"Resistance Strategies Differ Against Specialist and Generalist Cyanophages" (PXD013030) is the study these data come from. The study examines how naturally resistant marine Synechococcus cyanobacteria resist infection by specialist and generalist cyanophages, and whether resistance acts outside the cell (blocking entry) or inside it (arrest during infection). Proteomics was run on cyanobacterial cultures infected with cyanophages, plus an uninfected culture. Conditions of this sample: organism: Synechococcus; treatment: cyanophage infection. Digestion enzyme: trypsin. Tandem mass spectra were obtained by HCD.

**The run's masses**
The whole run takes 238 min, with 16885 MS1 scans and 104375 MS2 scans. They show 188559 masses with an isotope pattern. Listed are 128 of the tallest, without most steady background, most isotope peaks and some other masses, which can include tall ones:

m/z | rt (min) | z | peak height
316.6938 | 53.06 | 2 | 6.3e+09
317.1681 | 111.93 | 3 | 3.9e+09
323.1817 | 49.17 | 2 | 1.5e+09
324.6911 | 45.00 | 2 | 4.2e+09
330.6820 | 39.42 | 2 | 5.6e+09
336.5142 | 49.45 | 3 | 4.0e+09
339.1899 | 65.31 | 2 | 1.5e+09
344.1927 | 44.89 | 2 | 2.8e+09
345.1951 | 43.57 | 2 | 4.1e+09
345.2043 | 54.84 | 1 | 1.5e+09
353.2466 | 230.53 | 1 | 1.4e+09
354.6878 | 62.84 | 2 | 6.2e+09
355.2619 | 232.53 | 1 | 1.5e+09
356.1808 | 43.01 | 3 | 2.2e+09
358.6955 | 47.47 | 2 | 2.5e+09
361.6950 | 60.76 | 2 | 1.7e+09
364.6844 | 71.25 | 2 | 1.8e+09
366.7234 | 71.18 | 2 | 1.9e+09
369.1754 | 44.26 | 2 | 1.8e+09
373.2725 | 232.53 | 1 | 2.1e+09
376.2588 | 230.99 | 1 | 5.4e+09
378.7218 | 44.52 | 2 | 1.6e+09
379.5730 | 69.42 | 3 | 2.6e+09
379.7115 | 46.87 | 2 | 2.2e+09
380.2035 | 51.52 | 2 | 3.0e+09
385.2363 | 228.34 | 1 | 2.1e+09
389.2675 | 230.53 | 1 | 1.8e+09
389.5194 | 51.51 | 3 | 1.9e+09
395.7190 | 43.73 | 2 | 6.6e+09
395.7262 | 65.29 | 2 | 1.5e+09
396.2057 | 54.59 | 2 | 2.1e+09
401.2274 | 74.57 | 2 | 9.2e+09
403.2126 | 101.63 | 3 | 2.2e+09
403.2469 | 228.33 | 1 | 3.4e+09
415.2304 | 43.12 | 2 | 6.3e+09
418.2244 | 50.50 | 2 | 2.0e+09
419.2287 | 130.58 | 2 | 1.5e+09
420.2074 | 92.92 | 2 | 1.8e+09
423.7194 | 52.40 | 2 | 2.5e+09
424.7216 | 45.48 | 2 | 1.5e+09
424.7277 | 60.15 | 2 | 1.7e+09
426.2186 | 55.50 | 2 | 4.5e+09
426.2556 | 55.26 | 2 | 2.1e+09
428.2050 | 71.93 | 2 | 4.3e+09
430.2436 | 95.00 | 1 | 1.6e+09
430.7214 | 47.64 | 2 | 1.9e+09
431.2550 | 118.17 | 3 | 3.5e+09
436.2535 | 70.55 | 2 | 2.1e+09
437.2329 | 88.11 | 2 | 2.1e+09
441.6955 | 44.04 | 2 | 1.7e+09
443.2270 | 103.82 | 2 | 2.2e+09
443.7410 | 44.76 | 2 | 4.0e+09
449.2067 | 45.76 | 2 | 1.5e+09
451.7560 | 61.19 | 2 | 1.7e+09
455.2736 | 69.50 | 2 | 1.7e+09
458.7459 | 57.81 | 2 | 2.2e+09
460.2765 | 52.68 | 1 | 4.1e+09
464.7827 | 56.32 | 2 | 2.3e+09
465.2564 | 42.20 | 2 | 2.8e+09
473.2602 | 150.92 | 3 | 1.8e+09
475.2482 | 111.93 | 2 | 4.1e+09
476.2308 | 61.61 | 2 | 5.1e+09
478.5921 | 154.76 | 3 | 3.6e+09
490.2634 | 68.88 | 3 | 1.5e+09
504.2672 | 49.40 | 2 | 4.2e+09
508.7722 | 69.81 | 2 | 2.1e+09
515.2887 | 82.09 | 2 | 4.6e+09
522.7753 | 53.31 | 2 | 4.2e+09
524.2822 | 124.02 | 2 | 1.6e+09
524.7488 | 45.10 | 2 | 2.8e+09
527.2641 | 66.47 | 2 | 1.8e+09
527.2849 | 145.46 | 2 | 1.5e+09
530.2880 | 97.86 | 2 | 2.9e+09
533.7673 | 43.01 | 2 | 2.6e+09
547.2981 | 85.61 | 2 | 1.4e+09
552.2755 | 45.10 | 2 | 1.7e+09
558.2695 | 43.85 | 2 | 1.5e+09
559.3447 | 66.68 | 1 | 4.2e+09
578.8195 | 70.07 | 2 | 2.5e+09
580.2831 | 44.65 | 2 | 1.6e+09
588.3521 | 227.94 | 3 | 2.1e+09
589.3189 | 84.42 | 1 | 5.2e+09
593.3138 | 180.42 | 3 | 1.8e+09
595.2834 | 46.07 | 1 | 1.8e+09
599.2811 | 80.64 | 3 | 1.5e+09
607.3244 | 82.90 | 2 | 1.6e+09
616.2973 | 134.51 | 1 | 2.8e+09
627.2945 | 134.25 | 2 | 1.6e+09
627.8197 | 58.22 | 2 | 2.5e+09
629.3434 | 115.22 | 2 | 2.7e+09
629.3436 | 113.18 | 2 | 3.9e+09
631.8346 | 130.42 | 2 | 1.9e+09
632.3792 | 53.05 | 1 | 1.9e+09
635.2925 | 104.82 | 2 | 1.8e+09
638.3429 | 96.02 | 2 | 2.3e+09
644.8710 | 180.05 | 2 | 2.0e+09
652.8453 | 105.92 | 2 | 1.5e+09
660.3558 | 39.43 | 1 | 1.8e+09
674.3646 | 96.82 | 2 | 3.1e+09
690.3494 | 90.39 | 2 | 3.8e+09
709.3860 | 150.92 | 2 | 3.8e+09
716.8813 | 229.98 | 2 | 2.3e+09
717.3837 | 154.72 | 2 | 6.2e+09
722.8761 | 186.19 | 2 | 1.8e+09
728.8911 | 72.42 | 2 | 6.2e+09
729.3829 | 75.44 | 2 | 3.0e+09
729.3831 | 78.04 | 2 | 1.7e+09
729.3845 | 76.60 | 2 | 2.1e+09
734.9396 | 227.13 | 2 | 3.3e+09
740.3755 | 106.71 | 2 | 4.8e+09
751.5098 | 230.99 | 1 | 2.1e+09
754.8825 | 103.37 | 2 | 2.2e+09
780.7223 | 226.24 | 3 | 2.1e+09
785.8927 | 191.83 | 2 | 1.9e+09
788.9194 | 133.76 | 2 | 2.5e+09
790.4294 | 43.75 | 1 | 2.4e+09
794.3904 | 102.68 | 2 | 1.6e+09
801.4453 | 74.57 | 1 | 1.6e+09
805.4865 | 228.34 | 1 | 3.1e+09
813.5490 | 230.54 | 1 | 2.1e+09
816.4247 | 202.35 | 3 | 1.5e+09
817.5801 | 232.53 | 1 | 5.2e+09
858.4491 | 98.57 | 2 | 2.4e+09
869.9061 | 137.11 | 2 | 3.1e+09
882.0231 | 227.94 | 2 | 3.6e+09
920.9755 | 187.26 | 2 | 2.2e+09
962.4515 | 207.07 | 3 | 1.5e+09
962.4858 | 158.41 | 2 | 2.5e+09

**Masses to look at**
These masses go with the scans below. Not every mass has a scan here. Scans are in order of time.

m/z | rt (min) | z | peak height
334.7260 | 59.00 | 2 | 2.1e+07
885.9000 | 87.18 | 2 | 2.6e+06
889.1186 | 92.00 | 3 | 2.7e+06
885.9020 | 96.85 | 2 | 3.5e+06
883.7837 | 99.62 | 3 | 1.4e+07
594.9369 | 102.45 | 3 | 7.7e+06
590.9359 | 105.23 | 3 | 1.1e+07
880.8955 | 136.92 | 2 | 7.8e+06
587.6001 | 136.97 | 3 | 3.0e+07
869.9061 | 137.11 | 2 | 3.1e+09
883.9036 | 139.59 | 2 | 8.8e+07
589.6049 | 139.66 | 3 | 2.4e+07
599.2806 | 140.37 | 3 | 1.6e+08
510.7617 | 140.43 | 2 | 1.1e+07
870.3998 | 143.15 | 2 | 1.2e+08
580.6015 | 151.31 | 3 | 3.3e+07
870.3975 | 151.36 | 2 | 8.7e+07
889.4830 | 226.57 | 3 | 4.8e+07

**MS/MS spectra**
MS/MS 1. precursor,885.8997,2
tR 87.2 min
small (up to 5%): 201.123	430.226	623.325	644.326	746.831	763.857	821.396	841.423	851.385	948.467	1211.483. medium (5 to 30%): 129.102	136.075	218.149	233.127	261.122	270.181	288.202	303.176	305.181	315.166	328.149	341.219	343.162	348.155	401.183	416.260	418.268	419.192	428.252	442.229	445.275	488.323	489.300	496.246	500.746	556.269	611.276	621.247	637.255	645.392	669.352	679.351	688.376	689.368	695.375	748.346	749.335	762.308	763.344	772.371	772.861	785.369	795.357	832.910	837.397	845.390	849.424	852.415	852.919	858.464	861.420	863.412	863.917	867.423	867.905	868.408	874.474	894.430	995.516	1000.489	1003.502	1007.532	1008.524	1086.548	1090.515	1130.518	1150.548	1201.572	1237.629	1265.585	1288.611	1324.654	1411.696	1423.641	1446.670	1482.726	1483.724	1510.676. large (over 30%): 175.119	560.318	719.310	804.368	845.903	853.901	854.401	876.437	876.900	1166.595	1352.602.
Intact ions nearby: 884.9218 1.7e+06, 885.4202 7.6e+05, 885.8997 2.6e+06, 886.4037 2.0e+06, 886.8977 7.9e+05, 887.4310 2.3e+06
Candidate: FP(ox)SASDM(ox)ESVQGSIQR, weak
Matched peaks: 175.119 -> y1 | 233.127 -> a2 | 261.122 -> b2 | 303.176 -> y2 | 315.166 -> internal SVQ | 348.155 -> b3 | 401.183 -> b4-H2O | 416.260 -> y3 | 419.192 -> b4 | 560.318 -> y5 | 621.247 -> b6 | 688.376 -> y6 | 746.831 -> y14-H2O++ | 853.901 -> prec-CH4SO++ | 854.401 -> prec-CH4SO++ isotope | 874.474 -> y8 | 876.900 -> prec-H2O++ | 1003.502 -> y9 | 1086.548 -> y10-CH4SO | 1150.548 -> y10 | 1201.572 -> y11-CH4SO | 1211.483 -> b11 | 1265.585 -> y11 | 1288.611 -> y12-CH4SO | 1352.602 -> y12 | 1423.641 -> y13 | 1446.670 -> y14-CH4SO | 1510.676 -> y14

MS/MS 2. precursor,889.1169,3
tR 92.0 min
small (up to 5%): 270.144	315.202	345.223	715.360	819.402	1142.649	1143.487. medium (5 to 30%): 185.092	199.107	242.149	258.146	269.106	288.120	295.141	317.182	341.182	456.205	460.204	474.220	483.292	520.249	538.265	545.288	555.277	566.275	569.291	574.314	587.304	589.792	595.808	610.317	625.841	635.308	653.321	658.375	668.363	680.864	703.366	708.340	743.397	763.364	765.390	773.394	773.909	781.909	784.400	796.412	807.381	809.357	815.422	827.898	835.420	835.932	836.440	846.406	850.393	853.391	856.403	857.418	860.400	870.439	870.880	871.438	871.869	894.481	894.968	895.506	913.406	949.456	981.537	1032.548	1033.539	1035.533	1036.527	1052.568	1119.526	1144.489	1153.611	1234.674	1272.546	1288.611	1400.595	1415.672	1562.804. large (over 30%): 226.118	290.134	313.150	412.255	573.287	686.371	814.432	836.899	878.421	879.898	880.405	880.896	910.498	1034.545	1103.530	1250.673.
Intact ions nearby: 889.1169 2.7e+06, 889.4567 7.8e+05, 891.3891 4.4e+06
Candidate: MHPISPGSAPQPSQPTAAP(ox)TAAAAPPAK, very weak
Matched peaks: 242.149 -> y5++ | 269.106 -> b2 | 270.144 -> internal PTA | 295.141 -> internal QPS-H2O | 313.150 -> internal QPS | 315.202 -> y3 | 341.182 -> internal PTAA | 412.255 -> y4 | 483.292 -> y5 | 538.265 -> internal PQPSQ | 555.277 -> internal PTAAP(ox)T | 566.275 -> b5 | 625.841 -> y14++ | 635.308 -> b13-H2O++ | 680.864 -> y15-H2O++ | 708.340 -> b14++ | 773.394 -> y17-NH3++ | 781.909 -> y17++ | 807.381 -> b8 | 860.400 -> b9-H2O | 878.421 -> b9 | 910.498 -> y10 | 981.537 -> y11 | 1052.568 -> y12 | 1103.530 -> b11 | 1153.611 -> y13 | 1250.673 -> y14 | 1415.672 -> b14 | 1562.804 -> y17

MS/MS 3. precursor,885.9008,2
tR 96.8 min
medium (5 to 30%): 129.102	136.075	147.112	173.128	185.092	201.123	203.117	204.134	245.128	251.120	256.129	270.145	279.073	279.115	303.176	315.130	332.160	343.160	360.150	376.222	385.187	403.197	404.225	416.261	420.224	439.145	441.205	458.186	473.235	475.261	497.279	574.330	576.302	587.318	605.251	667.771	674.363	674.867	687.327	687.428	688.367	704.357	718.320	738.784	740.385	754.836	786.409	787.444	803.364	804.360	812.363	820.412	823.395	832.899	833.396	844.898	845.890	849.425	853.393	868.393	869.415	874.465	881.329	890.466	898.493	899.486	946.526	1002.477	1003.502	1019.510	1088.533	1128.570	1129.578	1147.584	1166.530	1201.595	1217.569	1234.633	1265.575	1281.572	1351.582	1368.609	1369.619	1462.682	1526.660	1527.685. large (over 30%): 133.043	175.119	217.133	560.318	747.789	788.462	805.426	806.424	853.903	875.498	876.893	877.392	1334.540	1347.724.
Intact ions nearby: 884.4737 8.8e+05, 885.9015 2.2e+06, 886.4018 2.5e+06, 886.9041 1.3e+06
Candidate: FPSASDM(diox)ESVQGSIQR, strong
Matched peaks: 175.119 -> y1 | 217.133 -> a2 | 245.128 -> b2 | 256.129 -> internal PSA | 303.176 -> y2 | 332.160 -> b3 | 343.160 -> internal PSAS | 385.187 -> b4-H2O | 403.197 -> b4 | 416.261 -> y3 | 458.186 -> internal PSASD | 560.318 -> y5 | 605.251 -> b6 | 688.367 -> y6 | 754.836 -> y14-H2O++ | 787.444 -> y7 | 803.364 -> y15-H2O++ | 812.363 -> y15++ | 874.465 -> y8 | 876.893 -> prec-H2O++ | 877.392 -> prec-NH3++ | 1003.502 -> y9 | 1166.530 -> y10 | 1281.572 -> y11 | 1351.582 -> y12-NH3 | 1368.609 -> y12 | 1369.619 -> y12 isotope | 1526.660 -> y14

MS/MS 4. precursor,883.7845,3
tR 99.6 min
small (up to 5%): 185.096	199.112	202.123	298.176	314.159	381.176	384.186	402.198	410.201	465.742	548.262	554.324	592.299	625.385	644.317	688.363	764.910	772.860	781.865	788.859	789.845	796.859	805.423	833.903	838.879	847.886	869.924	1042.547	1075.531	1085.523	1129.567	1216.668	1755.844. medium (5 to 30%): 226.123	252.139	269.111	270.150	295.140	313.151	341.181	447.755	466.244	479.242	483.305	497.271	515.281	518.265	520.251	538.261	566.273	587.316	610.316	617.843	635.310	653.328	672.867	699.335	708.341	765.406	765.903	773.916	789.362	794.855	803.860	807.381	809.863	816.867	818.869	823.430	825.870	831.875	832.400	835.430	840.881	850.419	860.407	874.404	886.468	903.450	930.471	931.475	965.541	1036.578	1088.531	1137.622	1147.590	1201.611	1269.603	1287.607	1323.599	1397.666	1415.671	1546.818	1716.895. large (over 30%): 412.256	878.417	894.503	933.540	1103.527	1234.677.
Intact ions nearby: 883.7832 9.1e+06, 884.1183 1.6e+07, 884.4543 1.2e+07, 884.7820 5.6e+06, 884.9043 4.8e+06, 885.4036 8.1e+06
Candidate: MHPISPGSAPQPSQPTAAPTAAAAPPAK, very strong
Matched peaks: 295.140 -> internal QPS-H2O | 298.176 -> y3-NH3 | 313.151 -> internal QPS | 341.181 -> internal PTAA | 384.186 -> internal SAPQ | 410.201 -> internal PQPS | 412.256 -> y4 | 447.755 -> y10++ | 479.242 -> b4 | 538.261 -> internal PQPSQ | 548.262 -> b5-H2O | 554.324 -> y6 | 566.273 -> b5 | 617.843 -> y14++ | 635.310 -> b13-H2O++ | 644.317 -> b13++ | 672.867 -> y15-H2O++ | 699.335 -> b14-H2O++ | 708.341 -> b14++ | 764.910 -> y17-H2O++ | 765.406 -> y17-NH3++ | 765.903 -> y17-NH3++ isotope | 773.916 -> y17++ | 789.362 -> b8-H2O | 807.381 -> b8 | 833.903 -> b17-H2O++ | 850.419 -> a9 | 860.407 -> b9-H2O | 878.417 -> b9 | 886.468 -> y19++ | 894.503 -> y10 | 965.541 -> y11 | 1036.578 -> y12 | 1042.547 -> y23++ | 1075.531 -> a11 | 1085.523 -> b11-H2O | 1103.527 -> b11 | 1137.622 -> y13 | 1216.668 -> y14-H2O | 1234.677 -> y14 | 1269.603 -> b13-H2O | 1287.607 -> b13 | 1397.666 -> b14-H2O | 1415.671 -> b14 | 1546.818 -> y17 | 1755.844 -> b18

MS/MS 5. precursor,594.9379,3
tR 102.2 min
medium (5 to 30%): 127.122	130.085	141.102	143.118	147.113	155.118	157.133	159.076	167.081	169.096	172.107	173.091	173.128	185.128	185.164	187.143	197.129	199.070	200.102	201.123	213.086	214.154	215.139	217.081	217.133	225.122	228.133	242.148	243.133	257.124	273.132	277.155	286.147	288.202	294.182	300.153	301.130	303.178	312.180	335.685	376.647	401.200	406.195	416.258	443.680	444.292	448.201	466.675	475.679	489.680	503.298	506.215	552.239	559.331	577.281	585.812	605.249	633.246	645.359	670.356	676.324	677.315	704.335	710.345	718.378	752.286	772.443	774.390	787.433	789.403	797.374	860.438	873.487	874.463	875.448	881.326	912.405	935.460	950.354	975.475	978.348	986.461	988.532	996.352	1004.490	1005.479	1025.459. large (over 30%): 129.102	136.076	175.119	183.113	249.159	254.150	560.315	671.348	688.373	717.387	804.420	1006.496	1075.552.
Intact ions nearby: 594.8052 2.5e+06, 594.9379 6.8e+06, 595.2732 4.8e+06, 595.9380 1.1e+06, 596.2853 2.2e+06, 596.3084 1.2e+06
Candidate: FPSASDM(ox)ES(fo)VQGSIQR, weak; or FPSAS(fo)DM(ox)ESVQGSIQR, very weak; or FPS(fo)ASDM(ox)ESVQGSIQR, very weak; or (fo)-FPSASDM(ox)ESVQGSIQR, very weak
Matched peaks, assuming the first: 175.119 -> y1 | 217.133 -> a2 | 286.147 -> y2-NH3 | 303.178 -> y2 | 335.685 -> y6-H2O++ | 416.258 -> y3 | 503.298 -> y4 | 560.315 -> y5 | 605.249 -> b6 | 670.356 -> y6-H2O | 671.348 -> y6-NH3 | 688.373 -> y6 | 752.286 -> b7 | 787.433 -> y7 | 881.326 -> b8 | 978.348 -> b9-H2O | 996.352 -> b9

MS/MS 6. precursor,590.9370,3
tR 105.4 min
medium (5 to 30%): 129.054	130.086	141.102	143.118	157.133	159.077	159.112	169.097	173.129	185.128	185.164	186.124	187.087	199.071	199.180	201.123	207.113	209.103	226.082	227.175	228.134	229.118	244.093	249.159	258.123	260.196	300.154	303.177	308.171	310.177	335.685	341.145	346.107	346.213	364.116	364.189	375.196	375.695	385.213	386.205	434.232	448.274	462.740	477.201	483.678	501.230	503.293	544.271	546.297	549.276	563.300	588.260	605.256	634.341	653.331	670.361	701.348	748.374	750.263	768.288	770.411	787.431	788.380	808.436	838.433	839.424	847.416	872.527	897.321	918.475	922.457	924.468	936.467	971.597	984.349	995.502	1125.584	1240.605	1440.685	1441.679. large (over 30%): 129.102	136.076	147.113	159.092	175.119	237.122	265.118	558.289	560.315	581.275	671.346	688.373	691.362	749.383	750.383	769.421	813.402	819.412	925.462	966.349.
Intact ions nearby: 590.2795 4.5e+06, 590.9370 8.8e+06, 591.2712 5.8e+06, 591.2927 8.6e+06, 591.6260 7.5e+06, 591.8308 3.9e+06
Same neutral mass as scan 3, in a different charge state, but 9 min later. Shared peaks include scan 3's b6, y1, y2, y5 and y6.
Candidate: FPSASDM(diox)ESVQGSIQR, strong
Matched peaks: 175.119 -> y1 | 303.177 -> y2 | 335.685 -> y6-H2O++ | 386.205 -> internal QGSI | 503.293 -> y4 | 560.315 -> y5 | 605.256 -> b6 | 670.361 -> y6-H2O | 671.346 -> y6-NH3 | 688.373 -> y6 | 768.288 -> b7 | 770.411 -> y7-NH3 | 897.321 -> b8 | 966.349 -> b9-H2O

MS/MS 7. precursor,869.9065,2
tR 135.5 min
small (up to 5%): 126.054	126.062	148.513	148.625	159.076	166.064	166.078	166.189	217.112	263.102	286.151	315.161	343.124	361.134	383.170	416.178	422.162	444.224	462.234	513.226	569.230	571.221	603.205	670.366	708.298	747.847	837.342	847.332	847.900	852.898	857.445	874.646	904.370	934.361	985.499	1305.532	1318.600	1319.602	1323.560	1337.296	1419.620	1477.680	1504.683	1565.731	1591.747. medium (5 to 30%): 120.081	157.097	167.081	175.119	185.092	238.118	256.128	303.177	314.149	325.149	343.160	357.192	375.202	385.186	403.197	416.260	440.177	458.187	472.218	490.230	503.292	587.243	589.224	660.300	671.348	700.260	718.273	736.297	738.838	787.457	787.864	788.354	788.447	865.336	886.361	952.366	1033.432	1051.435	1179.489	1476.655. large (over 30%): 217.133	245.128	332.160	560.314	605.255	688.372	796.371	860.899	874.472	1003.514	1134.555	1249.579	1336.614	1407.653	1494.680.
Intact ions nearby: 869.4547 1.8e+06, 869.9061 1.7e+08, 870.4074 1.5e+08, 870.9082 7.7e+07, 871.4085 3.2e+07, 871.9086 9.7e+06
Relative to scan 3, the neutral mass is about 31.99 Da lighter. The peaks in common include that scan's b6, y1, y2, y3, y5, y6, y8 and y9. Moved by the same mass, divided by the ion's charge: scan 3's y10 to 1134.555, y11 to 1249.579, y12 to 1336.614, y14 to 1494.680, y15++ to 796.371.
Candidate: FPSASDMESVQGSIQR, very strong
Matched peaks: 120.081 -> imm. F | 157.097 -> internal PS-CO | 159.076 -> internal SA | 167.081 -> internal PS-H2O | 175.119 -> y1 | 185.092 -> internal PS | 217.133 -> a2 | 238.118 -> internal PSA-H2O | 245.128 -> b2 | 256.128 -> internal PSA | 286.151 -> y2-NH3 | 303.177 -> y2 | 314.149 -> b3-H2O | 332.160 -> b3 | 343.160 -> internal PSAS | 361.134 -> internal SASD | 375.202 -> a4 | 385.186 -> b4-H2O | 403.197 -> b4 | 416.260 -> y3 | 458.187 -> internal PSASD | 462.234 -> a5 | 472.218 -> b5-H2O | 490.230 -> b5 | 503.292 -> y4 | 560.314 -> y5 | 587.243 -> b6-H2O | 589.224 -> internal PSASDM | 605.255 -> b6 | 660.300 -> y12-NH3++ | 670.366 -> y6-H2O | 671.348 -> y6-NH3 | 688.372 -> y6 | 708.298 -> a7 | 736.297 -> b7 | 738.838 -> y14-H2O++ | 747.847 -> y14++ | 787.864 -> y15-NH3++ | 796.371 -> y15++ | 837.342 -> a8 | 847.332 -> b8-H2O | 857.445 -> y8-NH3 | 860.899 -> prec-H2O++ | 865.336 -> b8 | 874.472 -> y8 | 934.361 -> b9-H2O | 952.366 -> b9 | 985.499 -> y9-H2O | 1003.514 -> y9 | 1033.432 -> b10-H2O | 1051.435 -> b10 | 1134.555 -> y10 | 1179.489 -> b11 | 1249.579 -> y11 | 1305.532 -> b13-H2O | 1318.600 -> y12-H2O | 1323.560 -> b13 | 1336.614 -> y12 | 1407.653 -> y13 | 1419.620 -> b14-NH3 | 1494.680 -> y14 | 1591.747 -> y15

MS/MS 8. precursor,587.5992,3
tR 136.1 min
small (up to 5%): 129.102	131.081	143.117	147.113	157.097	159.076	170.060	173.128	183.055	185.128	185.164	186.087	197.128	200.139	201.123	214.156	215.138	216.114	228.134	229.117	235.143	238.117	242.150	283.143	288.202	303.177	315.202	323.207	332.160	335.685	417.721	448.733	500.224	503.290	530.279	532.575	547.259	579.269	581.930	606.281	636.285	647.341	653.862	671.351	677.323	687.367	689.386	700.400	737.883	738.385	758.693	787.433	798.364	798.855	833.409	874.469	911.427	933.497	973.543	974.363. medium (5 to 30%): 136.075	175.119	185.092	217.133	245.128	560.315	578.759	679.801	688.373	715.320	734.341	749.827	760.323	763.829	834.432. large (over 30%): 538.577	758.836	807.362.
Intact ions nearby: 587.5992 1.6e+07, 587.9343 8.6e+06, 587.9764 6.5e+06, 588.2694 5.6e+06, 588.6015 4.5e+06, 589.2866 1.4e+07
Compared with scan 7, this peptide measures about 21.98 Da heavier. Shared peaks include that scan's b2, b3, y1, y2, y4, y5, y6 and y8. Shifted by that mass, divided by the ion's charge: that scan's y14++ to 758.836, y15++ to 807.362.
Candidate: FPSASDMESVQGSIQR plus a sodium ion in place of a proton (+21.982 Da), site not determined, strong
Matched peaks: 131.081 -> internal SA-CO | 157.097 -> internal PS-CO | 159.076 -> internal SA | 173.128 -> internal SI-CO | 175.119 -> y1 | 185.092 -> internal PS | 186.087 -> internal QG | 200.139 -> internal VQ-CO | 201.123 -> internal SI | 214.156 -> internal IQ-CO | 217.133 -> a2 | 228.134 -> internal VQ | 242.150 -> internal IQ | 245.128 -> b2 | 303.177 -> y2 | 332.160 -> b3 | 335.685 -> y6-H2O++ | 503.290 -> y4 | 538.577 -> y15+++ | 560.315 -> y5 | 581.930 -> prec-NH3+++ | 636.285 -> y11++ | 671.351 -> y6-NH3 | 679.801 -> y12++ | 688.373 -> y6 | 715.320 -> y13++ | 749.827 -> y14-H2O++ | 758.836 -> y14++ | 787.433 -> y7 | 798.364 -> y15-H2O++ | 798.855 -> y15-NH3++ | 807.362 -> y15++ | 874.469 -> y8

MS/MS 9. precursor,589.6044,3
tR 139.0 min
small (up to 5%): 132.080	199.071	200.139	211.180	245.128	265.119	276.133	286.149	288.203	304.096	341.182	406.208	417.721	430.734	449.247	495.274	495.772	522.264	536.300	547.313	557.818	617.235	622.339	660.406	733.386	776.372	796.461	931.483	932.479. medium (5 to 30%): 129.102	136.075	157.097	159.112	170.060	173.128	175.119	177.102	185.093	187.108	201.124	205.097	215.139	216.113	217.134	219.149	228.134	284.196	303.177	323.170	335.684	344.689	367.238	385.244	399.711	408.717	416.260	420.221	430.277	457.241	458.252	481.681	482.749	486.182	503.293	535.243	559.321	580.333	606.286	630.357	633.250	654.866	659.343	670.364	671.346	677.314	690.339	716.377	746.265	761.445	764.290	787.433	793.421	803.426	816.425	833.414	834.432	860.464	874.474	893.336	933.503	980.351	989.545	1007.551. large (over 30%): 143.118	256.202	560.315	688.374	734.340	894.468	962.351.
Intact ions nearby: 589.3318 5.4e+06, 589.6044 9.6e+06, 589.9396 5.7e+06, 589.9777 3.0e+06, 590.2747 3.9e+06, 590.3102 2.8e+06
Candidate: FPS(fo)ASDMESVQGSIQR, weak; or FPSAS(fo)DMESVQGSIQR, weak
Matched peaks, assuming the first: 175.119 -> y1 | 217.134 -> a2 | 245.128 -> b2 | 286.149 -> y2-NH3 | 303.177 -> y2 | 335.684 -> y6-H2O++ | 344.689 -> y6++ | 416.260 -> y3 | 486.182 -> internal PS(fo)ASD | 503.293 -> y4 | 560.315 -> y5 | 633.250 -> b6 | 670.364 -> y6-H2O | 671.346 -> y6-NH3 | 688.374 -> y6 | 764.290 -> b7 | 787.433 -> y7 | 874.474 -> y8 | 893.336 -> b8 | 962.351 -> b9-H2O

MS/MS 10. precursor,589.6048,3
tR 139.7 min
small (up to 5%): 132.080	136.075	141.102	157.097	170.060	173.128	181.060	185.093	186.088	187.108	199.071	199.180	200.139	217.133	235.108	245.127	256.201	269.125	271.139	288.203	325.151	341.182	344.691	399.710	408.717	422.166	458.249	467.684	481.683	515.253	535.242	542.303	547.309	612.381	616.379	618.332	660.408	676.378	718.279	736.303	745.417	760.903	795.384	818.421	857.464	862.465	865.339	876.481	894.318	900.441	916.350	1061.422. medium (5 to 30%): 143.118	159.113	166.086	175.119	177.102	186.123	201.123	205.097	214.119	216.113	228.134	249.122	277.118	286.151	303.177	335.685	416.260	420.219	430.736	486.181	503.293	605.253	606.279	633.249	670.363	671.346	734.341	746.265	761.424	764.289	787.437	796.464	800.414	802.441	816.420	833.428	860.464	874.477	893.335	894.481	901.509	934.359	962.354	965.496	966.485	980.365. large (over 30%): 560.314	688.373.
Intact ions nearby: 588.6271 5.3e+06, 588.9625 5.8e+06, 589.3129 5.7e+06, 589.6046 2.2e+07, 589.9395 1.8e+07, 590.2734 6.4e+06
Candidate: FPS(fo)ASDMESVQGSIQR, weak; or FPSAS(fo)DMESVQGSIQR, weak
Matched peaks, assuming the first: 159.113 -> internal SV-CO | 173.128 -> internal SI-CO | 175.119 -> y1 | 186.088 -> internal QG | 187.108 -> internal SV | 200.139 -> internal VQ-CO | 201.123 -> internal SI | 217.133 -> a2 | 228.134 -> internal VQ | 245.127 -> b2 | 286.151 -> y2-NH3 | 303.177 -> y2 | 335.685 -> y6-H2O++ | 344.691 -> y6++ | 416.260 -> y3 | 486.181 -> internal PS(fo)ASD | 503.293 -> y4 | 542.303 -> y5-H2O | 560.314 -> y5 | 605.253 -> a6 | 633.249 -> b6 | 670.363 -> y6-H2O | 671.346 -> y6-NH3 | 688.373 -> y6 | 764.289 -> b7 | 787.437 -> y7 | 865.339 -> a8 | 874.477 -> y8 | 893.335 -> b8 | 962.354 -> b9-H2O | 980.365 -> b9 | 1061.422 -> b10-H2O

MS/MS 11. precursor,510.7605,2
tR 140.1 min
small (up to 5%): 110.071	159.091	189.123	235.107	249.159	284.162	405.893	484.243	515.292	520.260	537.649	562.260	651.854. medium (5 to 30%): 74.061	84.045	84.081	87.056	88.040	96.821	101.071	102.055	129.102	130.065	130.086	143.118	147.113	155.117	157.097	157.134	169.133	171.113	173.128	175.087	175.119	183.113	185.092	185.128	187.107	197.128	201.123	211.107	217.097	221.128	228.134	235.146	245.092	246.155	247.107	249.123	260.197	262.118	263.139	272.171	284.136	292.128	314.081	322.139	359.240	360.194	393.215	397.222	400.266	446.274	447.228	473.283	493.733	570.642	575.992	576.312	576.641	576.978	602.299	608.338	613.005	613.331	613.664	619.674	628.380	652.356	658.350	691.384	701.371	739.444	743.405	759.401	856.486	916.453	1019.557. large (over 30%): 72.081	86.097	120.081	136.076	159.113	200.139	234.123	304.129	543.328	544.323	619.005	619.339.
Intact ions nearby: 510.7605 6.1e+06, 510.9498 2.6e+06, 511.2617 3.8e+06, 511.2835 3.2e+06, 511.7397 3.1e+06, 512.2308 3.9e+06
Candidate: NFTDPWIK, strong
Matched peaks: 74.061 -> imm. T | 84.081 -> imm. K-NH3 | 86.097 -> imm. L/I | 87.056 -> a1 | 88.040 -> imm. D | 120.081 -> imm. F | 129.102 -> y1-H2O | 130.086 -> y1-NH3 | 147.113 -> y1 | 159.091 -> imm. W | 234.123 -> a2 | 245.092 -> b2-NH3 | 260.197 -> y2 | 262.118 -> b2 | 397.222 -> internal PWI | 446.274 -> y3 | 543.328 -> y4 | 658.350 -> y5 | 759.401 -> y6

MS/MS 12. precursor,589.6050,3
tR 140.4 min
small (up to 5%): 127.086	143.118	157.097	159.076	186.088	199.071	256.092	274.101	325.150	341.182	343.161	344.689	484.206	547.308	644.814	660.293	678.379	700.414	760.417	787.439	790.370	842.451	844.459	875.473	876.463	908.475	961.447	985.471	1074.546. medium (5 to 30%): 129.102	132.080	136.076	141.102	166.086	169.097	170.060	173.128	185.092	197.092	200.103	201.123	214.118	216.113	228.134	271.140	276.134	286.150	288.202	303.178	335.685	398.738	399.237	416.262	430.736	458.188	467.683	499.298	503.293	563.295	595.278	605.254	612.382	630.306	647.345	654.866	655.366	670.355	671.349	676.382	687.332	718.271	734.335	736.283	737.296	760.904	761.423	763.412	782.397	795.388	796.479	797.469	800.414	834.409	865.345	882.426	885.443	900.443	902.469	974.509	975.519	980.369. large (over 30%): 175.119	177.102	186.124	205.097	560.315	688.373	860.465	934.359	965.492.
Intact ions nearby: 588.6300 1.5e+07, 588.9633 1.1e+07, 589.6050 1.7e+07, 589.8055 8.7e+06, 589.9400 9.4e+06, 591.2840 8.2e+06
Relative to scan 7, this peptide measures about 27.99 Da heavier. The peaks in common include scan 7's b6, b8, y1, y2, y3, y4, y5 and y6. Shifted by that mass: that scan's b9 to 980.369, y8 to 902.469.
Candidate: FPSASDMES(fo)VQGSIQR, strong
Matched peaks: 175.119 -> y1 | 256.092 -> internal ASD-H2O | 274.101 -> internal ASD | 286.150 -> y2-NH3 | 303.178 -> y2 | 325.150 -> internal S(fo)VQ-H2O | 335.685 -> y6-H2O++ | 343.161 -> internal S(fo)VQ | 344.689 -> y6++ | 399.237 -> y3-NH3 | 416.262 -> y3 | 458.188 -> internal PSASD | 503.293 -> y4 | 560.315 -> y5 | 605.254 -> b6 | 670.355 -> y6-H2O | 671.349 -> y6-NH3 | 688.373 -> y6 | 787.439 -> y7 | 865.345 -> b8 | 885.443 -> y8-NH3 | 902.469 -> y8 | 980.369 -> b9

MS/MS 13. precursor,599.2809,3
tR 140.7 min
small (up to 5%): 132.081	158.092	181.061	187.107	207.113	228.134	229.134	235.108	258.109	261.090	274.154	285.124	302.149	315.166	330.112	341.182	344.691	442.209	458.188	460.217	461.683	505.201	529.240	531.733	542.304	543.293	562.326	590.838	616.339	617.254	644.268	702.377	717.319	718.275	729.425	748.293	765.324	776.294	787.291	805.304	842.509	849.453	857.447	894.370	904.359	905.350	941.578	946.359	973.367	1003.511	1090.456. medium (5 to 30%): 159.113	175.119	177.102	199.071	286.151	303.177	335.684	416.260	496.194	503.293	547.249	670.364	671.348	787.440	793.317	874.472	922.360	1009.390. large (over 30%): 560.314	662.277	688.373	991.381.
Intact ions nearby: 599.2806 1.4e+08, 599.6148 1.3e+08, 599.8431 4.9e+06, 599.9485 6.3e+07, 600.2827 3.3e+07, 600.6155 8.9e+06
Compared with scan 7, the neutral mass is about 57.02 Da heavier. The peaks in common include scan 7's y1, y2, y3, y4, y5, y6, y8 and y9. Moved by the same mass: scan 7's b2 to 302.149, b4 to 460.217, b5 to 547.249, b6 to 662.277, b7 to 793.317.
Candidate: (cam)-FPSASDMESVQGSIQR, moderate
Matched peaks: 158.092 -> y1-NH3 | 159.113 -> internal SV-CO | 175.119 -> y1 | 177.102 -> a1 | 187.107 -> internal SV | 228.134 -> internal VQ | 261.090 -> internal ME | 274.154 -> a2 | 286.151 -> y2-NH3 | 302.149 -> b2 | 303.177 -> y2 | 315.166 -> internal SVQ | 335.684 -> y6-H2O++ | 344.691 -> y6++ | 416.260 -> y3 | 442.209 -> b4-H2O | 458.188 -> internal PSASD | 460.217 -> b4 | 503.293 -> y4 | 529.240 -> b5-H2O | 542.304 -> y5-H2O | 547.249 -> b5 | 560.314 -> y5 | 644.268 -> b6-H2O | 662.277 -> b6 | 670.364 -> y6-H2O | 671.348 -> y6-NH3 | 688.373 -> y6 | 765.324 -> a7 | 787.440 -> y7 | 793.317 -> b7 | 857.447 -> y8-NH3 | 874.472 -> y8 | 894.370 -> a8 | 922.360 -> b8 | 991.381 -> b9-H2O | 1003.511 -> y9 | 1009.390 -> b9 | 1090.456 -> b10-H2O

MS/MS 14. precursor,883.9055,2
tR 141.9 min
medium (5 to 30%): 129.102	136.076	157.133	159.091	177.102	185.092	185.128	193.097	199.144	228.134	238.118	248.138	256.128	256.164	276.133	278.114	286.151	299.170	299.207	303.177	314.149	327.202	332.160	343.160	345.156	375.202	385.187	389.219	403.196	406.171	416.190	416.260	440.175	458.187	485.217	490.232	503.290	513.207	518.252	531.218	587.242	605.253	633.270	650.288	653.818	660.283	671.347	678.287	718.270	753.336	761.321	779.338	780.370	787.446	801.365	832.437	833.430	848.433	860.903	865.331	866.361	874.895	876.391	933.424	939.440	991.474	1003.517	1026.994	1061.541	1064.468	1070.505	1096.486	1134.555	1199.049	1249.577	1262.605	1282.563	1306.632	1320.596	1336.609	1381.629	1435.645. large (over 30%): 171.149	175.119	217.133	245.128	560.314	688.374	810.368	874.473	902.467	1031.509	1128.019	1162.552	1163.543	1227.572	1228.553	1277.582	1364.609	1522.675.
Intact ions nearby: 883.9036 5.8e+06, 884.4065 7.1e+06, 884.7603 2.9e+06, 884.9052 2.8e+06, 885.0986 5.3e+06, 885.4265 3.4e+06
Same neutral mass as scan 12, at another charge. Shared peaks include scan 12's y1, y2, y3, y4, y5, y6, y7 and y8.
Candidate: FPSASDMES(fo)VQGSIQR, strong
Matched peaks: 175.119 -> y1 | 185.092 -> internal PS | 217.133 -> a2 | 228.134 -> internal VQ | 238.118 -> internal PSA-H2O | 245.128 -> b2 | 256.128 -> internal PSA | 286.151 -> y2-NH3 | 303.177 -> y2 | 314.149 -> b3-H2O | 332.160 -> b3 | 343.160 -> internal S(fo)VQ | 375.202 -> a4 | 385.187 -> b4-H2O | 403.196 -> b4 | 416.260 -> y3 | 458.187 -> internal PSASD | 490.232 -> b5 | 503.290 -> y4 | 560.314 -> y5 | 587.242 -> b6-H2O | 605.253 -> b6 | 671.347 -> y6-NH3 | 688.374 -> y6 | 753.336 -> y14-NH3++ | 787.446 -> y7 | 801.365 -> y15-H2O++ | 810.368 -> y15++ | 865.331 -> b8 | 874.895 -> prec-H2O++ | 902.467 -> y8 | 1031.509 -> y9 | 1162.552 -> y10 | 1277.582 -> y11 | 1364.609 -> y12 | 1435.645 -> y13 | 1522.675 -> y14

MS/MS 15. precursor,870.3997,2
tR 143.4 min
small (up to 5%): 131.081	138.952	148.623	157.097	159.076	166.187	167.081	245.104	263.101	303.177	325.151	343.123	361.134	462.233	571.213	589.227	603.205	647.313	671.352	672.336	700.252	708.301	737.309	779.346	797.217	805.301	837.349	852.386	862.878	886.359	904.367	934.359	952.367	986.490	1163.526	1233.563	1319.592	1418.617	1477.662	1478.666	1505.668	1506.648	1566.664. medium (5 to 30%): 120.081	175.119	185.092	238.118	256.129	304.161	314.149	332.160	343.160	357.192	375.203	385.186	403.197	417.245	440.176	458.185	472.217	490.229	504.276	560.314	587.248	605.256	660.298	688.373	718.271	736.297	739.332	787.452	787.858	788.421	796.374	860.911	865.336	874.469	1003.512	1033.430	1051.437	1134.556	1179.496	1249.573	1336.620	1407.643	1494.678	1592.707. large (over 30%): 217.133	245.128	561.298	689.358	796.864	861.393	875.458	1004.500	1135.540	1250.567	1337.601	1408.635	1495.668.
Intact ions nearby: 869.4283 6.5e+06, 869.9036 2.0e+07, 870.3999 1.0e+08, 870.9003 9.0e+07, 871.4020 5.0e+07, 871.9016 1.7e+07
Compared with scan 7, the neutral mass is about 0.99 Da heavier. Recurring here: scan 7's b5, b6, b7, b8, b9, b10, b11 and y1. Shifted by that mass: that scan's y2 to 304.161, y3 to 417.245, y4 to 504.276, y5 to 561.298, y6 to 689.358.
Candidate: FPSASDMESVQGSIQ(deam)R, very strong
Matched peaks: 120.081 -> imm. F | 131.081 -> internal SA-CO | 157.097 -> internal PS-CO | 159.076 -> internal SA | 167.081 -> internal PS-H2O | 175.119 -> y1 | 185.092 -> internal PS | 217.133 -> a2 | 238.118 -> internal PSA-H2O | 245.128 -> b2 | 256.129 -> internal PSA | 304.161 -> y2 | 314.149 -> b3-H2O | 332.160 -> b3 | 343.160 -> internal PSAS | 361.134 -> internal SASD | 375.203 -> a4 | 385.186 -> b4-H2O | 403.197 -> b4 | 417.245 -> y3 | 458.185 -> internal PSASD | 462.233 -> a5 | 472.217 -> b5-H2O | 490.229 -> b5 | 504.276 -> y4 | 561.298 -> y5 | 587.248 -> b6-H2O | 589.227 -> internal PSASDM | 605.256 -> b6 | 660.298 -> y12-H2O++ | 671.352 -> y6-H2O | 672.336 -> y6-NH3 | 689.358 -> y6 | 708.301 -> a7 | 736.297 -> b7 | 739.332 -> y14-H2O++ | 787.858 -> y15-H2O++ | 788.421 -> y7 | 796.864 -> y15++ | 837.349 -> a8 | 861.393 -> prec-H2O++ | 865.336 -> b8 | 875.458 -> y8 | 934.359 -> b9-H2O | 952.367 -> b9 | 986.490 -> y9-H2O | 1004.500 -> y9 | 1033.430 -> b10-H2O | 1051.437 -> b10 | 1135.540 -> y10 | 1179.496 -> b11 | 1250.567 -> y11 | 1319.592 -> y12-H2O | 1337.601 -> y12 | 1408.635 -> y13 | 1418.617 -> b14-H2O | 1477.662 -> y14-H2O | 1478.666 -> y14-H2O isotope | 1495.668 -> y14 | 1592.707 -> y15

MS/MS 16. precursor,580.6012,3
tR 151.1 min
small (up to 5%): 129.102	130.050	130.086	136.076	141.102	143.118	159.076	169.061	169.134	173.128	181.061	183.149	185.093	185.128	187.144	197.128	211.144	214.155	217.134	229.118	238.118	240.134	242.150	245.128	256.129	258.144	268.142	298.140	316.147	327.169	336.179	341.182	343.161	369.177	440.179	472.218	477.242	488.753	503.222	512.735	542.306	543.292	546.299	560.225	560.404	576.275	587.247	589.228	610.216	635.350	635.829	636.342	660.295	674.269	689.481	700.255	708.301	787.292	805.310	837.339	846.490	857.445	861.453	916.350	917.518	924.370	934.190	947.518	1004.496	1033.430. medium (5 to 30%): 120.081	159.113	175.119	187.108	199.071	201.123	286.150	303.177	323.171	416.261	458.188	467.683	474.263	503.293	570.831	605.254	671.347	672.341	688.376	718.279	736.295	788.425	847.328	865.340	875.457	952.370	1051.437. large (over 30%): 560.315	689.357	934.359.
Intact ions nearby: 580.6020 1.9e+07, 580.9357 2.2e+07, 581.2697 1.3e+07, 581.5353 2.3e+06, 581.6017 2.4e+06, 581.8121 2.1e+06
The same neutral mass as scan 15, in a different charge state, but 8 min later. A modification may sit on another residue here, which would move the fragments between the two sites. Recurring here: that scan's b8, b9, b10, y1, y6, y7, y8 and y9.
Candidate: FPSASDMESVQ(deam)GSIQR, very strong
Matched peaks: 120.081 -> imm. F | 159.076 -> internal SA | 159.113 -> internal SV-CO | 173.128 -> internal SI-CO | 175.119 -> y1 | 185.093 -> internal PS | 187.108 -> internal SV | 201.123 -> internal SI | 214.155 -> internal IQ-CO | 217.134 -> a2 | 229.118 -> internal VQ(deam) | 238.118 -> internal PSA-H2O | 240.134 -> internal GSI-H2O | 242.150 -> internal IQ | 245.128 -> b2 | 256.129 -> internal PSA | 258.144 -> internal GSI | 286.150 -> y2-NH3 | 298.140 -> internal ESV-H2O | 303.177 -> y2 | 316.147 -> internal ESV | 336.179 -> y6-H2O++ | 343.161 -> internal PSAS | 416.261 -> y3 | 458.188 -> internal PSASD | 472.218 -> b5-H2O | 503.293 -> y4 | 542.306 -> y5-H2O | 543.292 -> y5-NH3 | 560.315 -> y5 | 587.247 -> b6-H2O | 589.228 -> internal PSASDM | 605.254 -> b6 | 660.295 -> y12-H2O++ | 671.347 -> y6-H2O | 689.357 -> y6 | 708.301 -> a7 | 718.279 -> b7-H2O | 736.295 -> b7 | 788.425 -> y7 | 837.339 -> a8 | 847.328 -> b8-H2O | 857.445 -> y8-H2O | 865.340 -> b8 | 875.457 -> y8 | 924.370 -> a9 | 934.359 -> b9-H2O | 952.370 -> b9 | 1004.496 -> y9 | 1033.430 -> b10-H2O | 1051.437 -> b10

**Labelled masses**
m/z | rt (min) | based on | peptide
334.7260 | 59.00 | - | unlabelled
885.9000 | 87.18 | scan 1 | FP(ox)SASDM(ox)ESVQGSIQR (only a guess)
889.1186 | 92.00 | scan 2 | MHPISPGSAPQPSQPTAAP(ox)TAAAAPPAK (only a guess)
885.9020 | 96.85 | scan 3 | FPSASDM(diox)ESVQGSIQR
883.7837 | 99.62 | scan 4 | MHPISPGSAPQPSQPTAAPTAAAAPPAK
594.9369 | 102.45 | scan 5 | FPSASDM(ox)ES(fo)VQGSIQR (site uncertain)
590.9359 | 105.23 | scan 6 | FPSASDM(diox)ESVQGSIQR
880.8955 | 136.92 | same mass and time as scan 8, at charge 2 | FPSASDMESVQGSIQR with a sodium ion in place of a proton (+21.982 Da); the site is not settled
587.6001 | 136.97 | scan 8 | FPSASDMESVQGSIQR with a sodium ion in place of a proton (+21.982 Da); the site is not settled
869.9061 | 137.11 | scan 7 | FPSASDMESVQGSIQR
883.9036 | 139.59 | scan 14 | FPSASDMES(fo)VQGSIQR
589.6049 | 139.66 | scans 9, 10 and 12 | FPSASDMES(fo)VQGSIQR
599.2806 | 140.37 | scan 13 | (cam)-FPSASDMESVQGSIQR (uncertain)
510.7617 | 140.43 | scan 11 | NFTDPWIK
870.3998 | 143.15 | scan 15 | FPSASDMESVQGSIQ(deam)R
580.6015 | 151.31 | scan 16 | FPSASDMESVQ(deam)GSIQR
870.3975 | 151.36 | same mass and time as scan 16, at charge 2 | FPSASDMESVQ(deam)GSIQR
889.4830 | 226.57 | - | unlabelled